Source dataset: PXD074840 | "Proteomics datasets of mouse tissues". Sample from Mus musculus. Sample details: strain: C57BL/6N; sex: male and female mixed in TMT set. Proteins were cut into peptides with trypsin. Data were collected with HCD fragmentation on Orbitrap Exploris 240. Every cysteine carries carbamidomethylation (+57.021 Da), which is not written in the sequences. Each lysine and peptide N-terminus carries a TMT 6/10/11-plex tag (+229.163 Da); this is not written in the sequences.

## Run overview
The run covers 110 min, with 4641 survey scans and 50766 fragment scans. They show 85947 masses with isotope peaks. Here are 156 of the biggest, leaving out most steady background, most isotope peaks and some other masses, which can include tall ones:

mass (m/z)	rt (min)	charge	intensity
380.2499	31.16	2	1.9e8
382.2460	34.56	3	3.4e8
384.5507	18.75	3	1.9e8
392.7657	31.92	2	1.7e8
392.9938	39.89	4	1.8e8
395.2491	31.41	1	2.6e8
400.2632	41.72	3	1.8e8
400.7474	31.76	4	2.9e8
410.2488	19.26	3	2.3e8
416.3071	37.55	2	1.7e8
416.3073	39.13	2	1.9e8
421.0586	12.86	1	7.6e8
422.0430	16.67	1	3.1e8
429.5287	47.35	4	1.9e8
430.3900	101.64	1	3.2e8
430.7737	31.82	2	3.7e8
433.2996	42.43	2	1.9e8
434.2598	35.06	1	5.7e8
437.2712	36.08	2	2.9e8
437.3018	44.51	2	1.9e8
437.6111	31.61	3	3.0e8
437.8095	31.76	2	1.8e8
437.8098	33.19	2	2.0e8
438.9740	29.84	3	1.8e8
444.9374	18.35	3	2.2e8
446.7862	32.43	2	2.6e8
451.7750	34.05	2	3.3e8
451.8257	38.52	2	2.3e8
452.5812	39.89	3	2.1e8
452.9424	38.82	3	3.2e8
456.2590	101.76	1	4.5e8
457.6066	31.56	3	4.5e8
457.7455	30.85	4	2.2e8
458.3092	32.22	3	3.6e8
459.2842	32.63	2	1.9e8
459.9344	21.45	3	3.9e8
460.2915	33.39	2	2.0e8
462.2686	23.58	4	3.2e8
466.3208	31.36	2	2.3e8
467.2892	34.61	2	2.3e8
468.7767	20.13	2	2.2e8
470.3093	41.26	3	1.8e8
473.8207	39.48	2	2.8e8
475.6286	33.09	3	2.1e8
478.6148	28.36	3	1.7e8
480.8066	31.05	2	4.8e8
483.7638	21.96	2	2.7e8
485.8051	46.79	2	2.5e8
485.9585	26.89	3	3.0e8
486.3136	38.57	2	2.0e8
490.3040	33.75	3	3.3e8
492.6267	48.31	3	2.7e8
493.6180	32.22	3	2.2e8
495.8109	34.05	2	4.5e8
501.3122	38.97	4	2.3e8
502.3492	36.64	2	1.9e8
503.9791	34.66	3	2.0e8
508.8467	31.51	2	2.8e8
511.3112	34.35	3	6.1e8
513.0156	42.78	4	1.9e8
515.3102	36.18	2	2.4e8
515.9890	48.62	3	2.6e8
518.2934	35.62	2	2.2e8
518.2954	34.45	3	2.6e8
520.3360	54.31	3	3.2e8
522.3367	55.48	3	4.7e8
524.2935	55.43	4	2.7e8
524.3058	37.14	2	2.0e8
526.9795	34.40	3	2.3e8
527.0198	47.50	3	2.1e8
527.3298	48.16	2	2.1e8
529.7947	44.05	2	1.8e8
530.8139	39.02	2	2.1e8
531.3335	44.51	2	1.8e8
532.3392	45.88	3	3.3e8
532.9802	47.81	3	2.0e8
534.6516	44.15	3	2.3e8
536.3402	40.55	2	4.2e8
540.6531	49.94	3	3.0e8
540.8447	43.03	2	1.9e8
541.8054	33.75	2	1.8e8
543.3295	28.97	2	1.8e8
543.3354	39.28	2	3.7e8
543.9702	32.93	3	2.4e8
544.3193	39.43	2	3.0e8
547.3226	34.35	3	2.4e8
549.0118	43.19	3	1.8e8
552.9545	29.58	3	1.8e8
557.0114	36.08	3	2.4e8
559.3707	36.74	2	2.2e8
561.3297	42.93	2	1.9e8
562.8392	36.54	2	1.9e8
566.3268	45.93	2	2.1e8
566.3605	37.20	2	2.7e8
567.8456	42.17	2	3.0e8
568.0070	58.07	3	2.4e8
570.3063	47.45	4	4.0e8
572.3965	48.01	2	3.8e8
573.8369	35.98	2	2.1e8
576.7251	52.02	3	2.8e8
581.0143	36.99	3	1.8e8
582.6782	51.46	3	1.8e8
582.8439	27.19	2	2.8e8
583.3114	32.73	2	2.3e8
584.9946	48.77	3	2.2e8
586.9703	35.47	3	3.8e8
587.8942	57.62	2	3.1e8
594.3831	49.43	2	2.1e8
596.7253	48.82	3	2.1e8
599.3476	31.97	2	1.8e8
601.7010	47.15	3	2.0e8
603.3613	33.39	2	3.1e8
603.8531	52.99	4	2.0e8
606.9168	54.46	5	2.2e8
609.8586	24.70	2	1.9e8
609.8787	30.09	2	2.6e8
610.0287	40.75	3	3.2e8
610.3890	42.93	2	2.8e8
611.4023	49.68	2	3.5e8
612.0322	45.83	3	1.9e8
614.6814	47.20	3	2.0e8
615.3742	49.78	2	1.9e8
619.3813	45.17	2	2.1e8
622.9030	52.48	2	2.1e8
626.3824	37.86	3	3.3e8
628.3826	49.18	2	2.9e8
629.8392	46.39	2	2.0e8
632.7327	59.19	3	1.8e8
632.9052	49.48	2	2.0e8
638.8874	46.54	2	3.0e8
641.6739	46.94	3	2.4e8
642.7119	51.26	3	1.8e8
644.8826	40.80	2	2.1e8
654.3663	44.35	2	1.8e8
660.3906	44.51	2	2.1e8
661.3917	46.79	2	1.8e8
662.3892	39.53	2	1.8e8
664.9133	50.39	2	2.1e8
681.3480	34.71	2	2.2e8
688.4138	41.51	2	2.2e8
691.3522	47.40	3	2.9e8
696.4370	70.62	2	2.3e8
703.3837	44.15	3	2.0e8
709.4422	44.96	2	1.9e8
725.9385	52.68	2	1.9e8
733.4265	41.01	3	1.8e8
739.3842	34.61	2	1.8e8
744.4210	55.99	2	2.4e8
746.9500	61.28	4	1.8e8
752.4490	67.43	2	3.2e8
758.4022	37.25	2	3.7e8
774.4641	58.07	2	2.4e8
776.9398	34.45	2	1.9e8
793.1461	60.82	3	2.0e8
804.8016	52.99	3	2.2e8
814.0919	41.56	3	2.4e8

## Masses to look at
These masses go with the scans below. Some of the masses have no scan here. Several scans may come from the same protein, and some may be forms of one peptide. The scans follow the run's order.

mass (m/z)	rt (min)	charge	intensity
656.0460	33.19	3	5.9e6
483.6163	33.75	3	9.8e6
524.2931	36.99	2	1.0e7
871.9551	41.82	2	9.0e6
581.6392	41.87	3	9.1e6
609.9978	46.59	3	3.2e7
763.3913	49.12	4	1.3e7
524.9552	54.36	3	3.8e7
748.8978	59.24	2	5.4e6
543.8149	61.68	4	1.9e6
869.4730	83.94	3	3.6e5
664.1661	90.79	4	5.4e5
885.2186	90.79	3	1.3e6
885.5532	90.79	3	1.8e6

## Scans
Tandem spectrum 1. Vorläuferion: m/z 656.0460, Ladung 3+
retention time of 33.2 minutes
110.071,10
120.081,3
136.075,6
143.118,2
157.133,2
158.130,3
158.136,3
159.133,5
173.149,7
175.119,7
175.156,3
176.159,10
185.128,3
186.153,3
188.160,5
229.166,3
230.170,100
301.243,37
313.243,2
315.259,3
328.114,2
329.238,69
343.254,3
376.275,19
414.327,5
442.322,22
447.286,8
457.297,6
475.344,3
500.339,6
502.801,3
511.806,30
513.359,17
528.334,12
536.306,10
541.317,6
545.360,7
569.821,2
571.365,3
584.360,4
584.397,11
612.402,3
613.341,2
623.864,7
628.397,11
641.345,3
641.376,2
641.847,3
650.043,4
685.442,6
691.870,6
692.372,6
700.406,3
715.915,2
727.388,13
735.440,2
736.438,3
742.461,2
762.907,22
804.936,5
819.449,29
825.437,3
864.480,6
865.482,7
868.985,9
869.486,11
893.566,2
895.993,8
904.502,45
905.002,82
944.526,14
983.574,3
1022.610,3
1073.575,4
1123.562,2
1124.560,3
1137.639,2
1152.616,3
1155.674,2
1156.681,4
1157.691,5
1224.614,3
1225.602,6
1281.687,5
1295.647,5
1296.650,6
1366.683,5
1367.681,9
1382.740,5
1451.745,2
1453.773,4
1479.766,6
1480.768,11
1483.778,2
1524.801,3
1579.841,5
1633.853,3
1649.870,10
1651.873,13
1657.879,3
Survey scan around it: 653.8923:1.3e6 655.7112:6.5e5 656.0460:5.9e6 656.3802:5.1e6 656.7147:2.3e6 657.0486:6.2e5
Top candidate: VIAATGSDEKCK (0.99)
From: Quinone oxidoreductase-like protein 2 (Cryzl2, Q3UNZ8)
Peak identities: {"230.17": "whole tag", "329.24": "b1", "301.24": "a1", "511.81": "y4++", "819.45": "y11++", "442.32": "b2", "762.91": "y10++", "376.28": "y1", "513.36": "b3", "944.53": "b8", "727.39": "y9++", "584.40": "b4", "536.31": "y2", "447.29": "y3++", "692.37": "y8++ isotope", "685.44": "b5", "691.87": "y8++", "1281.69": "y7", "414.33": "a2", "1382.74": "y8", "650.04": "parent-H2O+++", "1453.77": "y9", "1073.58": "b9", "641.85": "y7++ isotope", "502.80": "y4-H2O++", "1524.80": "y10", "1022.61": "y4", "641.35": "y7++", "1137.64": "y5", "742.46": "b6", "715.92": "b10++", "893.57": "y3"}

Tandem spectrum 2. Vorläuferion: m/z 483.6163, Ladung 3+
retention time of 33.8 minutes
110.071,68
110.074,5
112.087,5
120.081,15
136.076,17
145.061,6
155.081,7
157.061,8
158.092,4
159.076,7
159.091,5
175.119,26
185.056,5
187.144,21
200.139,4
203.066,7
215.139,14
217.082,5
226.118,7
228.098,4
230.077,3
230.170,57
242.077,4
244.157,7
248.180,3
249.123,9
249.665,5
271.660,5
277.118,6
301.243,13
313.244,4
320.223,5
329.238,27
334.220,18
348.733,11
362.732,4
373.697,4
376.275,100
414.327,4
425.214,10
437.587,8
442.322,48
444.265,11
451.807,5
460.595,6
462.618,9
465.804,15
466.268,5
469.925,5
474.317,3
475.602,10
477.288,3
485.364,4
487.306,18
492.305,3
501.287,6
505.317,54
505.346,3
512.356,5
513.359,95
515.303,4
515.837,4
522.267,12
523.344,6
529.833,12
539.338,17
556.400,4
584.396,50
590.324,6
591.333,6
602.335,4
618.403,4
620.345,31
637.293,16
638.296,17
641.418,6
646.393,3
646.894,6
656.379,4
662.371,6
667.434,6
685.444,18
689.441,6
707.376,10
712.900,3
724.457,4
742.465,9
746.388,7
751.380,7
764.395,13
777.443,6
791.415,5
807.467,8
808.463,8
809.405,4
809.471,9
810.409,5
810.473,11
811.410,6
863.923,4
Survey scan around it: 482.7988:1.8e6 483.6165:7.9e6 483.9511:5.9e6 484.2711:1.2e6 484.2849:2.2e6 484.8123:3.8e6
Against scan 1, this peptide measures about 517.29 Da lighter. Recurring here: that scan's b1, b2, b3, b4, b5, b6 and y1. Moved by the same mass: scan 1's y4 to 505.32 (y2 here), y5 to 620.35 (y3 here), y7 to 764.40 (y5 here).
Top candidate: VIAATGSDEK (0.99)
From: Quinone oxidoreductase-like protein 2 (Cryzl2, Q3UNZ8)
Peak identities: {"376.28": "y1", "513.36": "b3", "230.17": "whole tag", "505.32": "y2", "584.40": "b4", "442.32": "b2", "620.35": "y3", "329.24": "b1", "685.44": "b5", "487.31": "y2-H2O", "764.40": "y5", "301.24": "a1", "707.38": "y4", "742.47": "b6", "159.08": "int. TG", "203.07": "int. SD", "746.39": "y5-H2O", "244.16": "y2-H2O++", "145.06": "int. GS", "667.43": "b5-H2O", "185.06": "int. SD-H2O", "556.40": "a4", "602.34": "y3-H2O", "485.36": "a3", "373.70": "y5-H2O++", "724.46": "b6-H2O", "414.33": "a2"}

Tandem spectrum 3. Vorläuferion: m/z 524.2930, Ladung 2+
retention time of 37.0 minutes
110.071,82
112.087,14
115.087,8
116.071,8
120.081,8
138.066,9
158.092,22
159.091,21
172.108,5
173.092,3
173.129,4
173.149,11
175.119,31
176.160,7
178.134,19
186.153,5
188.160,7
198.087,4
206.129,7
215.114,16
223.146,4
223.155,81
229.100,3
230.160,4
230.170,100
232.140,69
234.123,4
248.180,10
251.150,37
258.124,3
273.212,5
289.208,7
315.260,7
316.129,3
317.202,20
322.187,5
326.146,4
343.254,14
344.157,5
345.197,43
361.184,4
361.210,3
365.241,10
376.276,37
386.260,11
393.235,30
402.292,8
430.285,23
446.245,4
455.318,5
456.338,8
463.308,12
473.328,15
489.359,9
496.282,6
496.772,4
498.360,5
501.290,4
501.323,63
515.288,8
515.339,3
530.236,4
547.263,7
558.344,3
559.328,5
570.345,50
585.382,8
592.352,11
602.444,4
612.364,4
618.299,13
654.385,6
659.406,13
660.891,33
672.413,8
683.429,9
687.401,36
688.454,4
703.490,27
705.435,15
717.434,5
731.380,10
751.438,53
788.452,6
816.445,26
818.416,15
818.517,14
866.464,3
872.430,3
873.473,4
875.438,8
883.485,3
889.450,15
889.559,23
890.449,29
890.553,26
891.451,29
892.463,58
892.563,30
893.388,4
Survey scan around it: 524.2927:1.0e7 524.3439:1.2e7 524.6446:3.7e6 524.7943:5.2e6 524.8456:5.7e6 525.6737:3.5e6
Top candidate: SLAWEGR (0.99)
From: Quinone oxidoreductase-like protein 2 (Cryzl2, Q3UNZ8)
Peak identities: {"230.17": "whole tag", "232.14": "y2", "501.32": "b3", "687.40": "b4", "175.12": "y1", "816.45": "b5", "430.29": "b2", "158.09": "y1-NH3", "159.09": "immonium W", "317.20": "b1", "215.11": "y2-NH3", "473.33": "a3", "112.09": "immonium R-NH3", "659.41": "a4", "618.30": "y5", "731.38": "y6", "402.29": "a2", "515.29": "parent-H2O++", "289.21": "a1", "547.26": "y4", "788.45": "a5", "344.16": "y3-NH3", "530.24": "y4-NH3", "361.18": "y3", "873.47": "b6"}

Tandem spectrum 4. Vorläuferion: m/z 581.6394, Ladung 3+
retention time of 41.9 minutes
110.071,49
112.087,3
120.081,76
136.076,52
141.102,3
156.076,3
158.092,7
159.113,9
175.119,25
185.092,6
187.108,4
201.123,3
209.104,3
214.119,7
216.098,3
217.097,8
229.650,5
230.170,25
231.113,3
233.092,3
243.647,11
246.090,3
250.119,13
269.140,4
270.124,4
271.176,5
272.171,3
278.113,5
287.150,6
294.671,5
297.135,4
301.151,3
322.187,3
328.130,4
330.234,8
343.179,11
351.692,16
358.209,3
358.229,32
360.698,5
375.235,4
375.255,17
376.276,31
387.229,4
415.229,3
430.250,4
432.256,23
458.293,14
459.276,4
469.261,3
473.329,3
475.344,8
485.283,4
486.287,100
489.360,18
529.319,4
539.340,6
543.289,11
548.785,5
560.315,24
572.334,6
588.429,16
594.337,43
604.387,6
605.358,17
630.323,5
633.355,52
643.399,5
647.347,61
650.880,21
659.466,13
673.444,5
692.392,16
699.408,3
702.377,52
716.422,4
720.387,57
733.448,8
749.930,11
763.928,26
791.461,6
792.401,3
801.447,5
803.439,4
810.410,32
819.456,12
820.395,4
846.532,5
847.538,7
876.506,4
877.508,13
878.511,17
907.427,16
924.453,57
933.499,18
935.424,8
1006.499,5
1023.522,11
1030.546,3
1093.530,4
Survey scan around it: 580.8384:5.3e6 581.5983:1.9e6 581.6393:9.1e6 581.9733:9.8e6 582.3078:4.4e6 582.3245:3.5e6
Top candidate: GAQFSVNYSQGSLR (0.99)
From: Quinone oxidoreductase-like protein 2 (Cryzl2, Q3UNZ8)
Peak identities: {"486.29": "b3", "120.08": "immonium F", "647.35": "y6", "720.39": "b5", "924.45": "y8", "633.36": "b4", "702.38": "b5-H2O", "136.08": "immonium Y", "358.23": "b2", "810.41": "y7", "230.17": "whole tag", "175.12": "y1", "560.32": "y5", "432.26": "y4", "933.50": "b7", "605.36": "a4", "692.39": "a5", "907.43": "y8-NH3", "458.29": "a3", "250.12": "int. NY-CO", "819.46": "b6", "1023.52": "y9", "543.29": "y5-NH3", "159.11": "int. SV-CO", "330.23": "a2", "158.09": "y1-NH3", "214.12": "int. VN", "791.46": "a6", "630.32": "y6-NH3", "278.11": "int. NY", "1006.50": "y9-NH3", "801.45": "b6-H2O", "271.18": "y2-NH3", "1093.53": "y10-NH3", "375.24": "y3", "187.11": "int. SV", "112.09": "immonium R-NH3", "415.23": "y4-NH3", "469.26": "b3-NH3", "358.21": "y3-NH3", "792.40": "y7-H2O", "201.12": "int. SL", "301.15": "int. SVN", "216.10": "int. SQ"}

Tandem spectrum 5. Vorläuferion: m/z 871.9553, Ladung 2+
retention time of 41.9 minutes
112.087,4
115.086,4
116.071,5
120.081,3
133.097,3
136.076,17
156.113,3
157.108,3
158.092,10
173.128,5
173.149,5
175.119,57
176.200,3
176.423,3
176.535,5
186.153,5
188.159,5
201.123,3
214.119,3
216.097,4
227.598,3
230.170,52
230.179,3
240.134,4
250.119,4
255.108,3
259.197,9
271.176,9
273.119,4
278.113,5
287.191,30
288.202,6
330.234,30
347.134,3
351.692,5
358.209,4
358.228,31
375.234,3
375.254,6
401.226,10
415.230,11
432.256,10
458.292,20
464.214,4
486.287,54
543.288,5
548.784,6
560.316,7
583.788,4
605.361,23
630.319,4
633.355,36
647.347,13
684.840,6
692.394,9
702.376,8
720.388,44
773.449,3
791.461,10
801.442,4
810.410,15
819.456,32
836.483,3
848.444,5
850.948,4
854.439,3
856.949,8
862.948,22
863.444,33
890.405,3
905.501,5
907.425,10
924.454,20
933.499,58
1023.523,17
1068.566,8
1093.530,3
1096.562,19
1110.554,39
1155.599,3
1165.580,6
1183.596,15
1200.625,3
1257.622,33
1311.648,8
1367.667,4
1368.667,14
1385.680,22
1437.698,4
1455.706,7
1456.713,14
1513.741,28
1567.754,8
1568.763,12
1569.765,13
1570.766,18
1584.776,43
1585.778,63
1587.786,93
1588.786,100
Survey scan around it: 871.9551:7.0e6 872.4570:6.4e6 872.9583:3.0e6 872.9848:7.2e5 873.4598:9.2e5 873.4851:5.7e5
Same neutral mass as scan 4, in a different charge state and at about the same time. Recurring here: scan 4's y1, y3, y4, y5, y6, y7, y8 and y9.
Top candidate: GAQFSVNYSQGSLR (0.99)
From: Quinone oxidoreductase-like protein 2 (Cryzl2, Q3UNZ8)
Peak identities: {"933.50": "b7", "175.12": "y1", "486.29": "b3", "230.17": "whole tag", "720.39": "b5", "1110.55": "y10", "633.36": "b4", "1257.62": "y11", "863.44": "parent-NH3++", "819.46": "b6", "358.23": "b2", "287.19": "b1", "330.23": "a2", "605.36": "a4", "1385.68": "y12", "862.95": "parent-H2O++", "924.45": "y8", "458.29": "a3", "1096.56": "b8", "1023.52": "y9", "136.08": "immonium Y", "810.41": "y7", "1183.60": "b9", "1456.71": "y13", "1368.67": "b11", "647.35": "y6", "415.23": "y4-NH3", "158.09": "y1-NH3", "791.46": "a6", "432.26": "y4", "907.43": "y8-NH3", "271.18": "y2-NH3", "259.20": "a1", "692.39": "a5", "1068.57": "a8", "702.38": "b5-H2O", "1311.65": "b10", "560.32": "y5", "1455.71": "b12", "1165.58": "b9-H2O", "288.20": "y2", "278.11": "int. NY", "173.13": "int. SL-CO", "905.50": "a7", "543.29": "y5-NH3", "630.32": "y6-NH3", "801.44": "b6-H2O", "112.09": "immonium R-NH3", "358.21": "y3-NH3", "1437.70": "b12-H2O", "216.10": "int. SQ", "250.12": "int. NY-CO", "273.12": "int. SQG", "1367.67": "y12-H2O", "464.21": "int. SVNY", "1093.53": "y10-NH3", "375.23": "y3", "120.08": "immonium F", "1155.60": "a9", "214.12": "int. VN", "255.11": "int. SQG-H2O", "157.11": "y1-H2O", "201.12": "int. SL"}

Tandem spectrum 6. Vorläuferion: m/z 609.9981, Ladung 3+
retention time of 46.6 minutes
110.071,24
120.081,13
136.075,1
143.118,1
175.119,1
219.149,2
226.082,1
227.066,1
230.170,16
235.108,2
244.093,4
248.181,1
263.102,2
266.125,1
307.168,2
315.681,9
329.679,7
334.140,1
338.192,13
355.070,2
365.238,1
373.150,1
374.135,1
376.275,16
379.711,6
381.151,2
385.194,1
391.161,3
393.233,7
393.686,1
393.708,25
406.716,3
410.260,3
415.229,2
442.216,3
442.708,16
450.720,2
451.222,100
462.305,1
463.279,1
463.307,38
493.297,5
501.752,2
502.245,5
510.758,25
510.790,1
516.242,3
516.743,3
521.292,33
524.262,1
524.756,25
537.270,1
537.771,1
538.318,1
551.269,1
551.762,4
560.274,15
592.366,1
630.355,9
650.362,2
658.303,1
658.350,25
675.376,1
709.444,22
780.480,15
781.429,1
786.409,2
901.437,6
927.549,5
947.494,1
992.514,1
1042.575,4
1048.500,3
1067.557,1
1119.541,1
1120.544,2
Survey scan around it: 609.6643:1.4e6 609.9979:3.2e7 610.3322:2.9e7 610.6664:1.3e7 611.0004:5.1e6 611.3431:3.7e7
Top candidate: YQHQDFAVFSK (0.99)
From: Quinone oxidoreductase-like protein 2 (Cryzl2, Q3UNZ8)
Peak identities: {"451.22": "b5++", "463.31": "y2", "521.29": "b2", "393.71": "b4++", "658.35": "b3", "524.76": "b6++", "110.07": "immonium H", "709.44": "y4", "442.71": "b5-NH3++", "230.17": "whole tag", "376.28": "y1", "560.27": "b7++", "780.48": "y5", "120.08": "immonium F", "630.36": "a3", "393.23": "b1", "329.68": "b3++", "901.44": "b5", "927.55": "y6", "493.30": "a2", "1042.58": "y7", "244.09": "int. QD", "551.76": "b7-NH3++", "442.22": "b5-H2O++", "516.74": "b6-NH3++ isotope", "516.24": "b6-NH3++", "1048.50": "b6", "391.16": "int. QDF", "381.15": "int. HQD", "1120.54": "b7 isotope", "263.10": "int. DF", "235.11": "int. FS", "786.41": "b4", "1119.54": "b7", "385.19": "b4-NH3++", "551.27": "b7-H2O++", "136.08": "immonium Y", "334.14": "int. DFA", "365.24": "a1", "266.13": "int. QH", "592.37": "y3-H2O"}

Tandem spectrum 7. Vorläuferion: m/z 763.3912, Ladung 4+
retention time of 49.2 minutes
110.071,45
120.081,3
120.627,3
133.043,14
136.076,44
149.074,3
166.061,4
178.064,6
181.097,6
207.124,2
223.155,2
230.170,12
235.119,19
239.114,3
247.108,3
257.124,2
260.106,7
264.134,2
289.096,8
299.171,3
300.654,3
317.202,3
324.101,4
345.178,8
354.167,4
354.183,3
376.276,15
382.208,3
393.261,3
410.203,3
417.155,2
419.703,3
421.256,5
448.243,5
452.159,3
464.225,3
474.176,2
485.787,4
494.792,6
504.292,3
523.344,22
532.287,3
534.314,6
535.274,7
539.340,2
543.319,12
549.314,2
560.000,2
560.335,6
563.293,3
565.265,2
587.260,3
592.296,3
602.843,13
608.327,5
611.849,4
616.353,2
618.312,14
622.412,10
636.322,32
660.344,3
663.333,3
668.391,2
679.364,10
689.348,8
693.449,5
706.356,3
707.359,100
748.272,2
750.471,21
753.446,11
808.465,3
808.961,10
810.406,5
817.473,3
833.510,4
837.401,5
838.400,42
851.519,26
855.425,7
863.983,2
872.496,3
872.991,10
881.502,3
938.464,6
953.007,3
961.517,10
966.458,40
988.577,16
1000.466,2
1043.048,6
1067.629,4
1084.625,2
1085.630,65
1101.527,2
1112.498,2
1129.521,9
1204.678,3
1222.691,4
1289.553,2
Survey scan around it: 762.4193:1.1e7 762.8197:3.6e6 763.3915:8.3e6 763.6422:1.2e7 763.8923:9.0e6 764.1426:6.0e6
Top candidate: SMSTAMQYCQQGLIHPHTGAVFK (0.99)
From: Quinone oxidoreductase-like protein 2 (Cryzl2, Q3UNZ8)
Peak identities: {"707.36": "b5", "1085.63": "y8", "110.07": "immonium H", "136.08": "immonium Y", "838.40": "b6", "966.46": "b7", "636.32": "b4", "851.52": "y6", "523.34": "y2", "750.47": "y5", "235.12": "int. HP", "988.58": "y7", "376.28": "y1", "133.04": "immonium C(cam)", "618.31": "b4-H2O", "602.84": "y9-H2O++", "230.17": "whole tag", "543.32": "y8++", "753.45": "y12++", "872.99": "y14-NH3++", "622.41": "y3", "961.52": "y15++", "679.36": "a5", "808.96": "y13-NH3++", "1129.52": "b8", "289.10": "int. CQ", "689.35": "b5-H2O", "535.27": "b3", "260.11": "int. MQ", "938.46": "a7", "534.31": "y8-H2O++", "1043.05": "y16++", "494.79": "y7++", "810.41": "a6", "693.45": "y4", "421.26": "int. GLIH", "448.24": "b2", "608.33": "a4", "1222.69": "y9", "485.79": "y7-H2O++", "611.85": "y9++", "833.51": "y6-H2O", "324.10": "int. YC", "1067.63": "y8-H2O", "563.29": "int. PHTGAV", "817.47": "y13++", "872.50": "y14-H2O++", "317.20": "b1", "299.17": "int. QGL", "1204.68": "y9-H2O", "881.50": "y14++", "953.01": "y15-NH3++", "464.23": "int. PHTGA", "452.16": "int. QYC", "239.11": "int. HT", "120.08": "immonium F", "808.47": "y13-H2O++", "207.12": "int. HP-CO", "1112.50": "b8-NH3", "668.39": "y10++", "417.16": "int. CQQ", "1101.53": "a8", "1289.55": "b9", "257.12": "int. QQ", "474.18": "int. CQQG"}

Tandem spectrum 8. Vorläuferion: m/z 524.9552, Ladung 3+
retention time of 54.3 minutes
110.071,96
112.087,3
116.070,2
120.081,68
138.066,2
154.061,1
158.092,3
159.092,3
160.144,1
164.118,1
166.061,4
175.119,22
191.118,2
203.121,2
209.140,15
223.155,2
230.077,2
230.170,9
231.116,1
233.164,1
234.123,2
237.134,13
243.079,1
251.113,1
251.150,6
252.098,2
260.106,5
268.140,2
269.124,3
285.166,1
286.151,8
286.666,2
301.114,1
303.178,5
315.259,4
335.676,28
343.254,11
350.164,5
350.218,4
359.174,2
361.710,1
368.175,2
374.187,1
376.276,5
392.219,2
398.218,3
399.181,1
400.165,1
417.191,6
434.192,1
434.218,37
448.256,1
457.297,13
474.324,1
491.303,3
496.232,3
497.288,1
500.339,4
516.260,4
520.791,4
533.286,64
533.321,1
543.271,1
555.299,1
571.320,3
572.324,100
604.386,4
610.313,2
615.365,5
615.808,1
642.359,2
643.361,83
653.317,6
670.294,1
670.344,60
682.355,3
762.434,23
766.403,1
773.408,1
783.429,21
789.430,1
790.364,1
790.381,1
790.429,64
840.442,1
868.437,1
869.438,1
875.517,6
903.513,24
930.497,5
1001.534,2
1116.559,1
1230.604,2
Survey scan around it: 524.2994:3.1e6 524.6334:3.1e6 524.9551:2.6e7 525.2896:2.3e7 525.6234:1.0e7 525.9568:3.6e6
Top candidate: INDAFLHVMQR (0.99)
From: Quinone oxidoreductase-like protein 2 (Cryzl2, Q3UNZ8)
Peak identities: {"572.32": "b3", "110.07": "immonium H", "643.36": "b4", "120.08": "immonium F", "790.43": "b5", "533.29": "y4", "670.34": "y5", "434.22": "y3", "335.68": "y5++", "903.51": "b6", "762.43": "a5", "175.12": "y1", "783.43": "y6", "209.14": "int. HV-CO", "237.13": "int. HV", "457.30": "b2", "343.25": "b1", "230.17": "whole tag", "286.15": "y2-NH3", "251.15": "int. LH", "417.19": "y3-NH3", "875.52": "a6", "653.32": "y5-NH3", "930.50": "y7", "260.11": "int. MQ", "303.18": "y2", "615.37": "a4", "350.22": "int. LHV", "516.26": "y4-NH3", "315.26": "a1", "520.79": "b7++", "496.23": "int. HVMQ", "158.09": "y1-NH3", "112.09": "immonium R-NH3", "398.22": "int. FLH", "392.22": "y6++", "368.18": "int. HVM", "1230.60": "y10", "230.08": "int. ND", "203.12": "int. VM-CO", "359.17": "int. VMQ", "1001.53": "y8", "223.16": "int. LH-CO", "766.40": "y6-NH3", "285.17": "y2-H2O", "555.30": "b3-NH3", "301.11": "int. NDA", "497.29": "int. FLHV", "1116.56": "y9", "231.12": "int. VM", "615.81": "y10++", "773.41": "b5-NH3"}

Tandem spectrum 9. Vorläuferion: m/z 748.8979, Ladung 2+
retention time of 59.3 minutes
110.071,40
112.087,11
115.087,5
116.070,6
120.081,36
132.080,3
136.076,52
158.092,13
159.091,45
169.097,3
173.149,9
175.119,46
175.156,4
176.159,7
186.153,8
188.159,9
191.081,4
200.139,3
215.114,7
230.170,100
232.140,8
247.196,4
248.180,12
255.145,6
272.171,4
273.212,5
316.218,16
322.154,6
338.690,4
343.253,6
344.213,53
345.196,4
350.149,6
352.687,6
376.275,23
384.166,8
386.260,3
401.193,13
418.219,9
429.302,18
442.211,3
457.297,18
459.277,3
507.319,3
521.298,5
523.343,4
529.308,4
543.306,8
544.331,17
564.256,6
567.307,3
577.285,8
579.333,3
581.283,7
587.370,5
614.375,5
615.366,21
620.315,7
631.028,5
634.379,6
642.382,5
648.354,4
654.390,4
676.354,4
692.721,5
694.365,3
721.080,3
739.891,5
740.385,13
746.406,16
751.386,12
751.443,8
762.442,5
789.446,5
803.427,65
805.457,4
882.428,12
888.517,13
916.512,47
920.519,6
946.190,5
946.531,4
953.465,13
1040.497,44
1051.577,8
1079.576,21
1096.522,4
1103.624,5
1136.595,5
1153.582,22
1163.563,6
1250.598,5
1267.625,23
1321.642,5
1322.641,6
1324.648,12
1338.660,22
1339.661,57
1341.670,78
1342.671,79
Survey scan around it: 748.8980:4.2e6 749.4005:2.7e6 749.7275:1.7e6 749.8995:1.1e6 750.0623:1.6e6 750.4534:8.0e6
Top candidate: NISAMGLYWGR (0.99)
From: Quinone oxidoreductase-like protein 2 (Cryzl2, Q3UNZ8)
Peak identities: {"230.17": "whole tag", "803.43": "b6", "344.21": "b1", "136.08": "immonium Y", "916.51": "b7", "175.12": "y1", "159.09": "immonium W", "1040.50": "y9", "1153.58": "y10", "615.37": "b4", "1079.58": "b8", "457.30": "b2", "429.30": "a2", "544.33": "b3", "746.41": "b5", "316.22": "a1", "401.19": "y3-NH3", "953.47": "y8", "888.52": "a7", "158.09": "y1-NH3", "740.39": "parent-NH3++", "751.39": "y6", "882.43": "y7", "112.09": "immonium R-NH3", "418.22": "y3", "1051.58": "a8", "232.14": "y2", "215.11": "y2-NH3", "581.28": "y4", "322.15": "int. YW-CO", "350.15": "int. YW", "564.26": "y4-NH3", "587.37": "a4", "739.89": "parent-H2O++", "694.37": "y5"}

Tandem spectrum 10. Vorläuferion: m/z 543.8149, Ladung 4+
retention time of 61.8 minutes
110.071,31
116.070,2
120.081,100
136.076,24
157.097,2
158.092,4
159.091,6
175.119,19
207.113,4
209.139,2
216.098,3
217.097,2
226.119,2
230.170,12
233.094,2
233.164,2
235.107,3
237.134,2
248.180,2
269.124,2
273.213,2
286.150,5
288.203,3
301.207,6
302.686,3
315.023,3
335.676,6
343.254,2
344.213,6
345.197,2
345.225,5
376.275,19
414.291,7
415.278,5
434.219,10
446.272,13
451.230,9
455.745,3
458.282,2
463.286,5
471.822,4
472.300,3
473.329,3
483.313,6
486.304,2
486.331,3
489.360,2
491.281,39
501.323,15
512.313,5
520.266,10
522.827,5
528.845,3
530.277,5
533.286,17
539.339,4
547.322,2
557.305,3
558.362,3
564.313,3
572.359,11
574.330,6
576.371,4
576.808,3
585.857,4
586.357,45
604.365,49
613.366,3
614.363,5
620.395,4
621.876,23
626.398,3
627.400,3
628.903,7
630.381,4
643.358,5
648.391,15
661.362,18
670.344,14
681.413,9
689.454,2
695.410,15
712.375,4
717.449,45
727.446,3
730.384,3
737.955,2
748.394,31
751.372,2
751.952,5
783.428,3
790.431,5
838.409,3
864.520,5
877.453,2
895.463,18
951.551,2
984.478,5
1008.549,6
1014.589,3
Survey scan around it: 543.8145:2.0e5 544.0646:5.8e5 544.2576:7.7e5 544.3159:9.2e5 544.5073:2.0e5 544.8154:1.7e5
Compared with scan 8, the neutral mass is about 599.39 Da heavier. Recurring here: scan 8's b1, y1, y3, y4, y5, y5++ and y6.
Top candidate: LEKINDAFLHVMQR (0.99)
From: Quinone oxidoreductase-like protein 2 (Cryzl2, Q3UNZ8)
Peak identities: {"120.08": "immonium F", "586.36": "b6++", "110.07": "immonium H", "621.88": "b7++", "175.12": "y1", "533.29": "y4", "695.41": "b8++", "670.34": "y5", "230.17": "whole tag", "434.22": "y3", "335.68": "y5++", "415.28": "b3++", "286.15": "y2-NH3", "751.95": "b9++", "471.82": "b4++", "158.09": "y1-NH3", "528.85": "b5++", "613.37": "b7-NH3++", "783.43": "y6", "472.30": "b2", "547.32": "b10+++", "343.25": "b1"}

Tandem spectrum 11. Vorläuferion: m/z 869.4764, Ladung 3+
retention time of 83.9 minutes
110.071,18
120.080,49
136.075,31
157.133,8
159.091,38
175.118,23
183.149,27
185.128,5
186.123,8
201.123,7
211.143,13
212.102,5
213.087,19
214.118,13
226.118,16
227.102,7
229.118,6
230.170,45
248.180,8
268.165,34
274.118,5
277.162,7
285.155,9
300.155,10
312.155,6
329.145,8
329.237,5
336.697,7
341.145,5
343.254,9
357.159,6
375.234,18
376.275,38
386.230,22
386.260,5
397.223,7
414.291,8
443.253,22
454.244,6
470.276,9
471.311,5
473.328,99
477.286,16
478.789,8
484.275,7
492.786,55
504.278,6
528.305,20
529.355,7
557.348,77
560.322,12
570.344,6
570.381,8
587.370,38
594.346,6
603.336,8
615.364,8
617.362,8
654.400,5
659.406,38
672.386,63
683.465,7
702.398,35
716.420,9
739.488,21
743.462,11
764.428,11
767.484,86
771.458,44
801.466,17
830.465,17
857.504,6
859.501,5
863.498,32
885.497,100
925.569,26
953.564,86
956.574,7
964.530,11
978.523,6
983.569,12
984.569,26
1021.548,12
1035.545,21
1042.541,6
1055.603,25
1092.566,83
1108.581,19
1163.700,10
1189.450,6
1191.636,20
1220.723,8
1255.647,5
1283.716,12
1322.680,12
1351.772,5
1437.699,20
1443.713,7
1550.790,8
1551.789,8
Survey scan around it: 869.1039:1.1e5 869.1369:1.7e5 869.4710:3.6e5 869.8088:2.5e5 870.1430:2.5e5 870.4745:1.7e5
Top candidate: LAGSGGVNVAIDMVGGDVFLESLR isolated at M+1 (0.90)
From: Quinone oxidoreductase-like protein 2 (Cryzl2, Q3UNZ8)
Peak identities: {"885.50": "b8", "1092.57": "y10", "672.39": "b6", "120.08": "immonium F", "230.17": "whole tag", "771.46": "b7", "587.37": "a5", "863.50": "y7", "984.57": "b9", "1055.60": "b10", "175.12": "y1", "443.25": "int. LESL", "1035.55": "y9", "1191.64": "y11", "1437.70": "y13", "375.23": "y3", "214.12": "int. GGV", "1322.68": "y12", "1283.72": "b12", "764.43": "y6", "743.46": "a7", "300.16": "int. AID", "285.16": "int. NVA", "343.25": "b1", "1551.79": "y14 isotope", "617.36": "y5", "414.29": "b2", "615.36": "b5", "329.15": "int. VGGD", "1550.79": "y14", "956.57": "a9", "978.52": "y8", "504.28": "y4", "857.50": "a8", "471.31": "b3"}

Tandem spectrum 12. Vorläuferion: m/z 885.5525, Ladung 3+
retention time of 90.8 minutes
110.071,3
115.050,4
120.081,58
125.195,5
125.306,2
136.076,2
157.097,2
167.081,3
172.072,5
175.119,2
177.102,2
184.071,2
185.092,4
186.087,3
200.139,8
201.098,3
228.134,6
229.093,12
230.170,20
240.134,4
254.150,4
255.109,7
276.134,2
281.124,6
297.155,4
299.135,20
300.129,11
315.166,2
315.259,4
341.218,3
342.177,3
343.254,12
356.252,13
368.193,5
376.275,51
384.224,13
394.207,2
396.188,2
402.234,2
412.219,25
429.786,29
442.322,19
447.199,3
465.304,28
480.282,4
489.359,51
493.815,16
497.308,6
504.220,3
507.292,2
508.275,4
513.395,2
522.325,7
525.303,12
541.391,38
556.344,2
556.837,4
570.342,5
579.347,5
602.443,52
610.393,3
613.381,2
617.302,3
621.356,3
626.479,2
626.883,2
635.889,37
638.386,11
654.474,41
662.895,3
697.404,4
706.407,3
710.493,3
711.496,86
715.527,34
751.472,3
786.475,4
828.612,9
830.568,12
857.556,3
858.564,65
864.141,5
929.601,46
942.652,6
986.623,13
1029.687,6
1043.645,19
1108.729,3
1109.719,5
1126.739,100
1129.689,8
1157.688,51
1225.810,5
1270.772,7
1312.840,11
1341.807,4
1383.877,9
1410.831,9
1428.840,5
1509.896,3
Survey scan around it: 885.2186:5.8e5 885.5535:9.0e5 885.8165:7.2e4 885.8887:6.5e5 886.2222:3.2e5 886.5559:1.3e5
Top candidate: IVVLGFAGGNIASVPSNLLLLK isolated at M+1 (0.99)
From: Quinone oxidoreductase-like protein 2 (Cryzl2, Q3UNZ8)
Peak identities: {"1126.74": "y8", "711.50": "b5", "858.56": "b6", "120.08": "immonium F", "602.44": "y3", "376.28": "y1", "489.36": "y2", "1157.69": "b10", "929.60": "b7", "654.47": "b4", "541.39": "b3", "715.53": "y4", "412.22": "int. PSNL", "230.17": "whole tag", "299.14": "int. PSN", "442.32": "b2", "1043.65": "b9", "986.62": "b8", "343.25": "b1", "830.57": "a6", "525.30": "int. PSNLL", "229.09": "int. GGN", "638.39": "int. PSNLLL", "1312.84": "y10", "300.13": "int. AGGN", "1383.88": "y11", "828.61": "y5", "1410.83": "b13-H2O", "200.14": "int. NI-CO", "1129.69": "a10", "1270.77": "b11", "281.12": "int. PSN-H2O", "942.65": "y6", "1029.69": "y7", "228.13": "int. NI", "1428.84": "b13", "172.07": "int. GN", "1225.81": "y9", "1109.72": "y8-NH3", "115.05": "int. GG", "297.16": "int. SNL-H2O", "315.26": "a1", "1341.81": "b12", "185.09": "int. PS", "342.18": "int. GGNI", "186.09": "int. AGG", "1509.90": "b14-H2O", "1108.73": "y8-H2O", "341.22": "int. NLL", "167.08": "int. PS-H2O", "276.13": "int. GFA", "315.17": "int. SNL", "157.10": "int. PS-CO", "626.48": "a4", "513.40": "a3"}

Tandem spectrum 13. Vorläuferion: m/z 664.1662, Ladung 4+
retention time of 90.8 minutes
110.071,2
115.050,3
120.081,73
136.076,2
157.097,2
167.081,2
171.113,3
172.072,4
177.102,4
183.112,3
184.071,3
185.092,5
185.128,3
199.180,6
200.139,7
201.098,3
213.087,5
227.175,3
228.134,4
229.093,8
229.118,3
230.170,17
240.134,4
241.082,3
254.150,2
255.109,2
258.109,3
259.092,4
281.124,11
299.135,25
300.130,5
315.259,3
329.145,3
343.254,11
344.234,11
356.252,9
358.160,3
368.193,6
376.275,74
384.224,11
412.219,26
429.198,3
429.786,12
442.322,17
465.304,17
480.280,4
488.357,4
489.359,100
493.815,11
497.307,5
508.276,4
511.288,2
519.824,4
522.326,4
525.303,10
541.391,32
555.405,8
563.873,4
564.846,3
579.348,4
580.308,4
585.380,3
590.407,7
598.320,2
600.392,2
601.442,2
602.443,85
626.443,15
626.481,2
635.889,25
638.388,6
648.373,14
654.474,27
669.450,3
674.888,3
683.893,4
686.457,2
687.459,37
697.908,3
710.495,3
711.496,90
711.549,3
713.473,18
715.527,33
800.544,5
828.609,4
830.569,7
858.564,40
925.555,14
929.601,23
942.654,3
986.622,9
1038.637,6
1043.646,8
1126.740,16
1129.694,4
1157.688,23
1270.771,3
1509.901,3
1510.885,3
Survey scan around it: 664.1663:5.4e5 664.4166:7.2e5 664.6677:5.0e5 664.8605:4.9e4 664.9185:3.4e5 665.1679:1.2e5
Top candidate: IVVLGFAGGNIASVPSNLLLLK (0.99)
From: Quinone oxidoreductase-like protein 2 (Cryzl2, Q3UNZ8)
Peak identities: {"489.36": "y2", "711.50": "b5", "602.44": "y3", "376.28": "y1", "120.08": "immonium F", "858.56": "b6", "715.53": "y4", "541.39": "b3", "654.47": "b4", "412.22": "int. PSNL", "299.14": "int. PSN", "929.60": "b7", "1157.69": "b10", "442.32": "b2", "230.17": "whole tag", "1126.74": "y8", "343.25": "b1", "281.12": "int. PSN-H2O", "525.30": "int. PSNLL", "986.62": "b8", "229.09": "int. GGN", "1043.65": "b9", "200.14": "int. NI-CO", "830.57": "a6", "199.18": "int. LL-CO", "638.39": "int. PSNLLL", "300.13": "int. AGGN", "185.09": "int. PS", "172.07": "int. GN", "228.13": "int. NI", "1129.69": "a10", "828.61": "y5", "563.87": "y8++", "1509.90": "b14-H2O", "227.18": "int. LL", "315.26": "a1", "115.05": "int. GG", "942.65": "y6", "1510.89": "b14-NH3", "1270.77": "b11", "171.11": "int. LG", "185.13": "int. IA", "157.10": "int. PS-CO", "626.48": "a4", "167.08": "int. PS-H2O"}

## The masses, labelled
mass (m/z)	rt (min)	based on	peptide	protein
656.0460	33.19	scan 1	VIAATGSDEKCK	Cryzl2
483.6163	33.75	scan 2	VIAATGSDEK	Cryzl2
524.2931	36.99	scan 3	SLAWEGR	Cryzl2
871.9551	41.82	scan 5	GAQFSVNYSQGSLR	Cryzl2
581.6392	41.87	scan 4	GAQFSVNYSQGSLR	Cryzl2
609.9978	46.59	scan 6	YQHQDFAVFSK	Cryzl2
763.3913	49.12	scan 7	SMSTAMQYCQQGLIHPHTGAVFK	Cryzl2
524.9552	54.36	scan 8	INDAFLHVMQR	Cryzl2
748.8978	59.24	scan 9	NISAMGLYWGR	Cryzl2
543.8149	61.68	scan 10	LEKINDAFLHVMQR	Cryzl2
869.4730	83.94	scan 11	LAGSGGVNVAIDMVGGDVFLESLR isolated at M+1	Cryzl2
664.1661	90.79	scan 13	IVVLGFAGGNIASVPSNLLLLK	Cryzl2
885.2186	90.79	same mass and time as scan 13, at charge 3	IVVLGFAGGNIASVPSNLLLLK	Cryzl2
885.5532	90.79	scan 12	IVVLGFAGGNIASVPSNLLLLK isolated at M+1	Cryzl2

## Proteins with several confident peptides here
- Scans 1, 2, 3, 4, 5, 6, 7, 8, 9, 10, 11, 12 and 13: 11 peptides of Quinone oxidoreductase-like protein 2 (Cryzl2, Q3UNZ8). These scans cover residues 192-203, 209-222 and 228-339 of its 350 residues.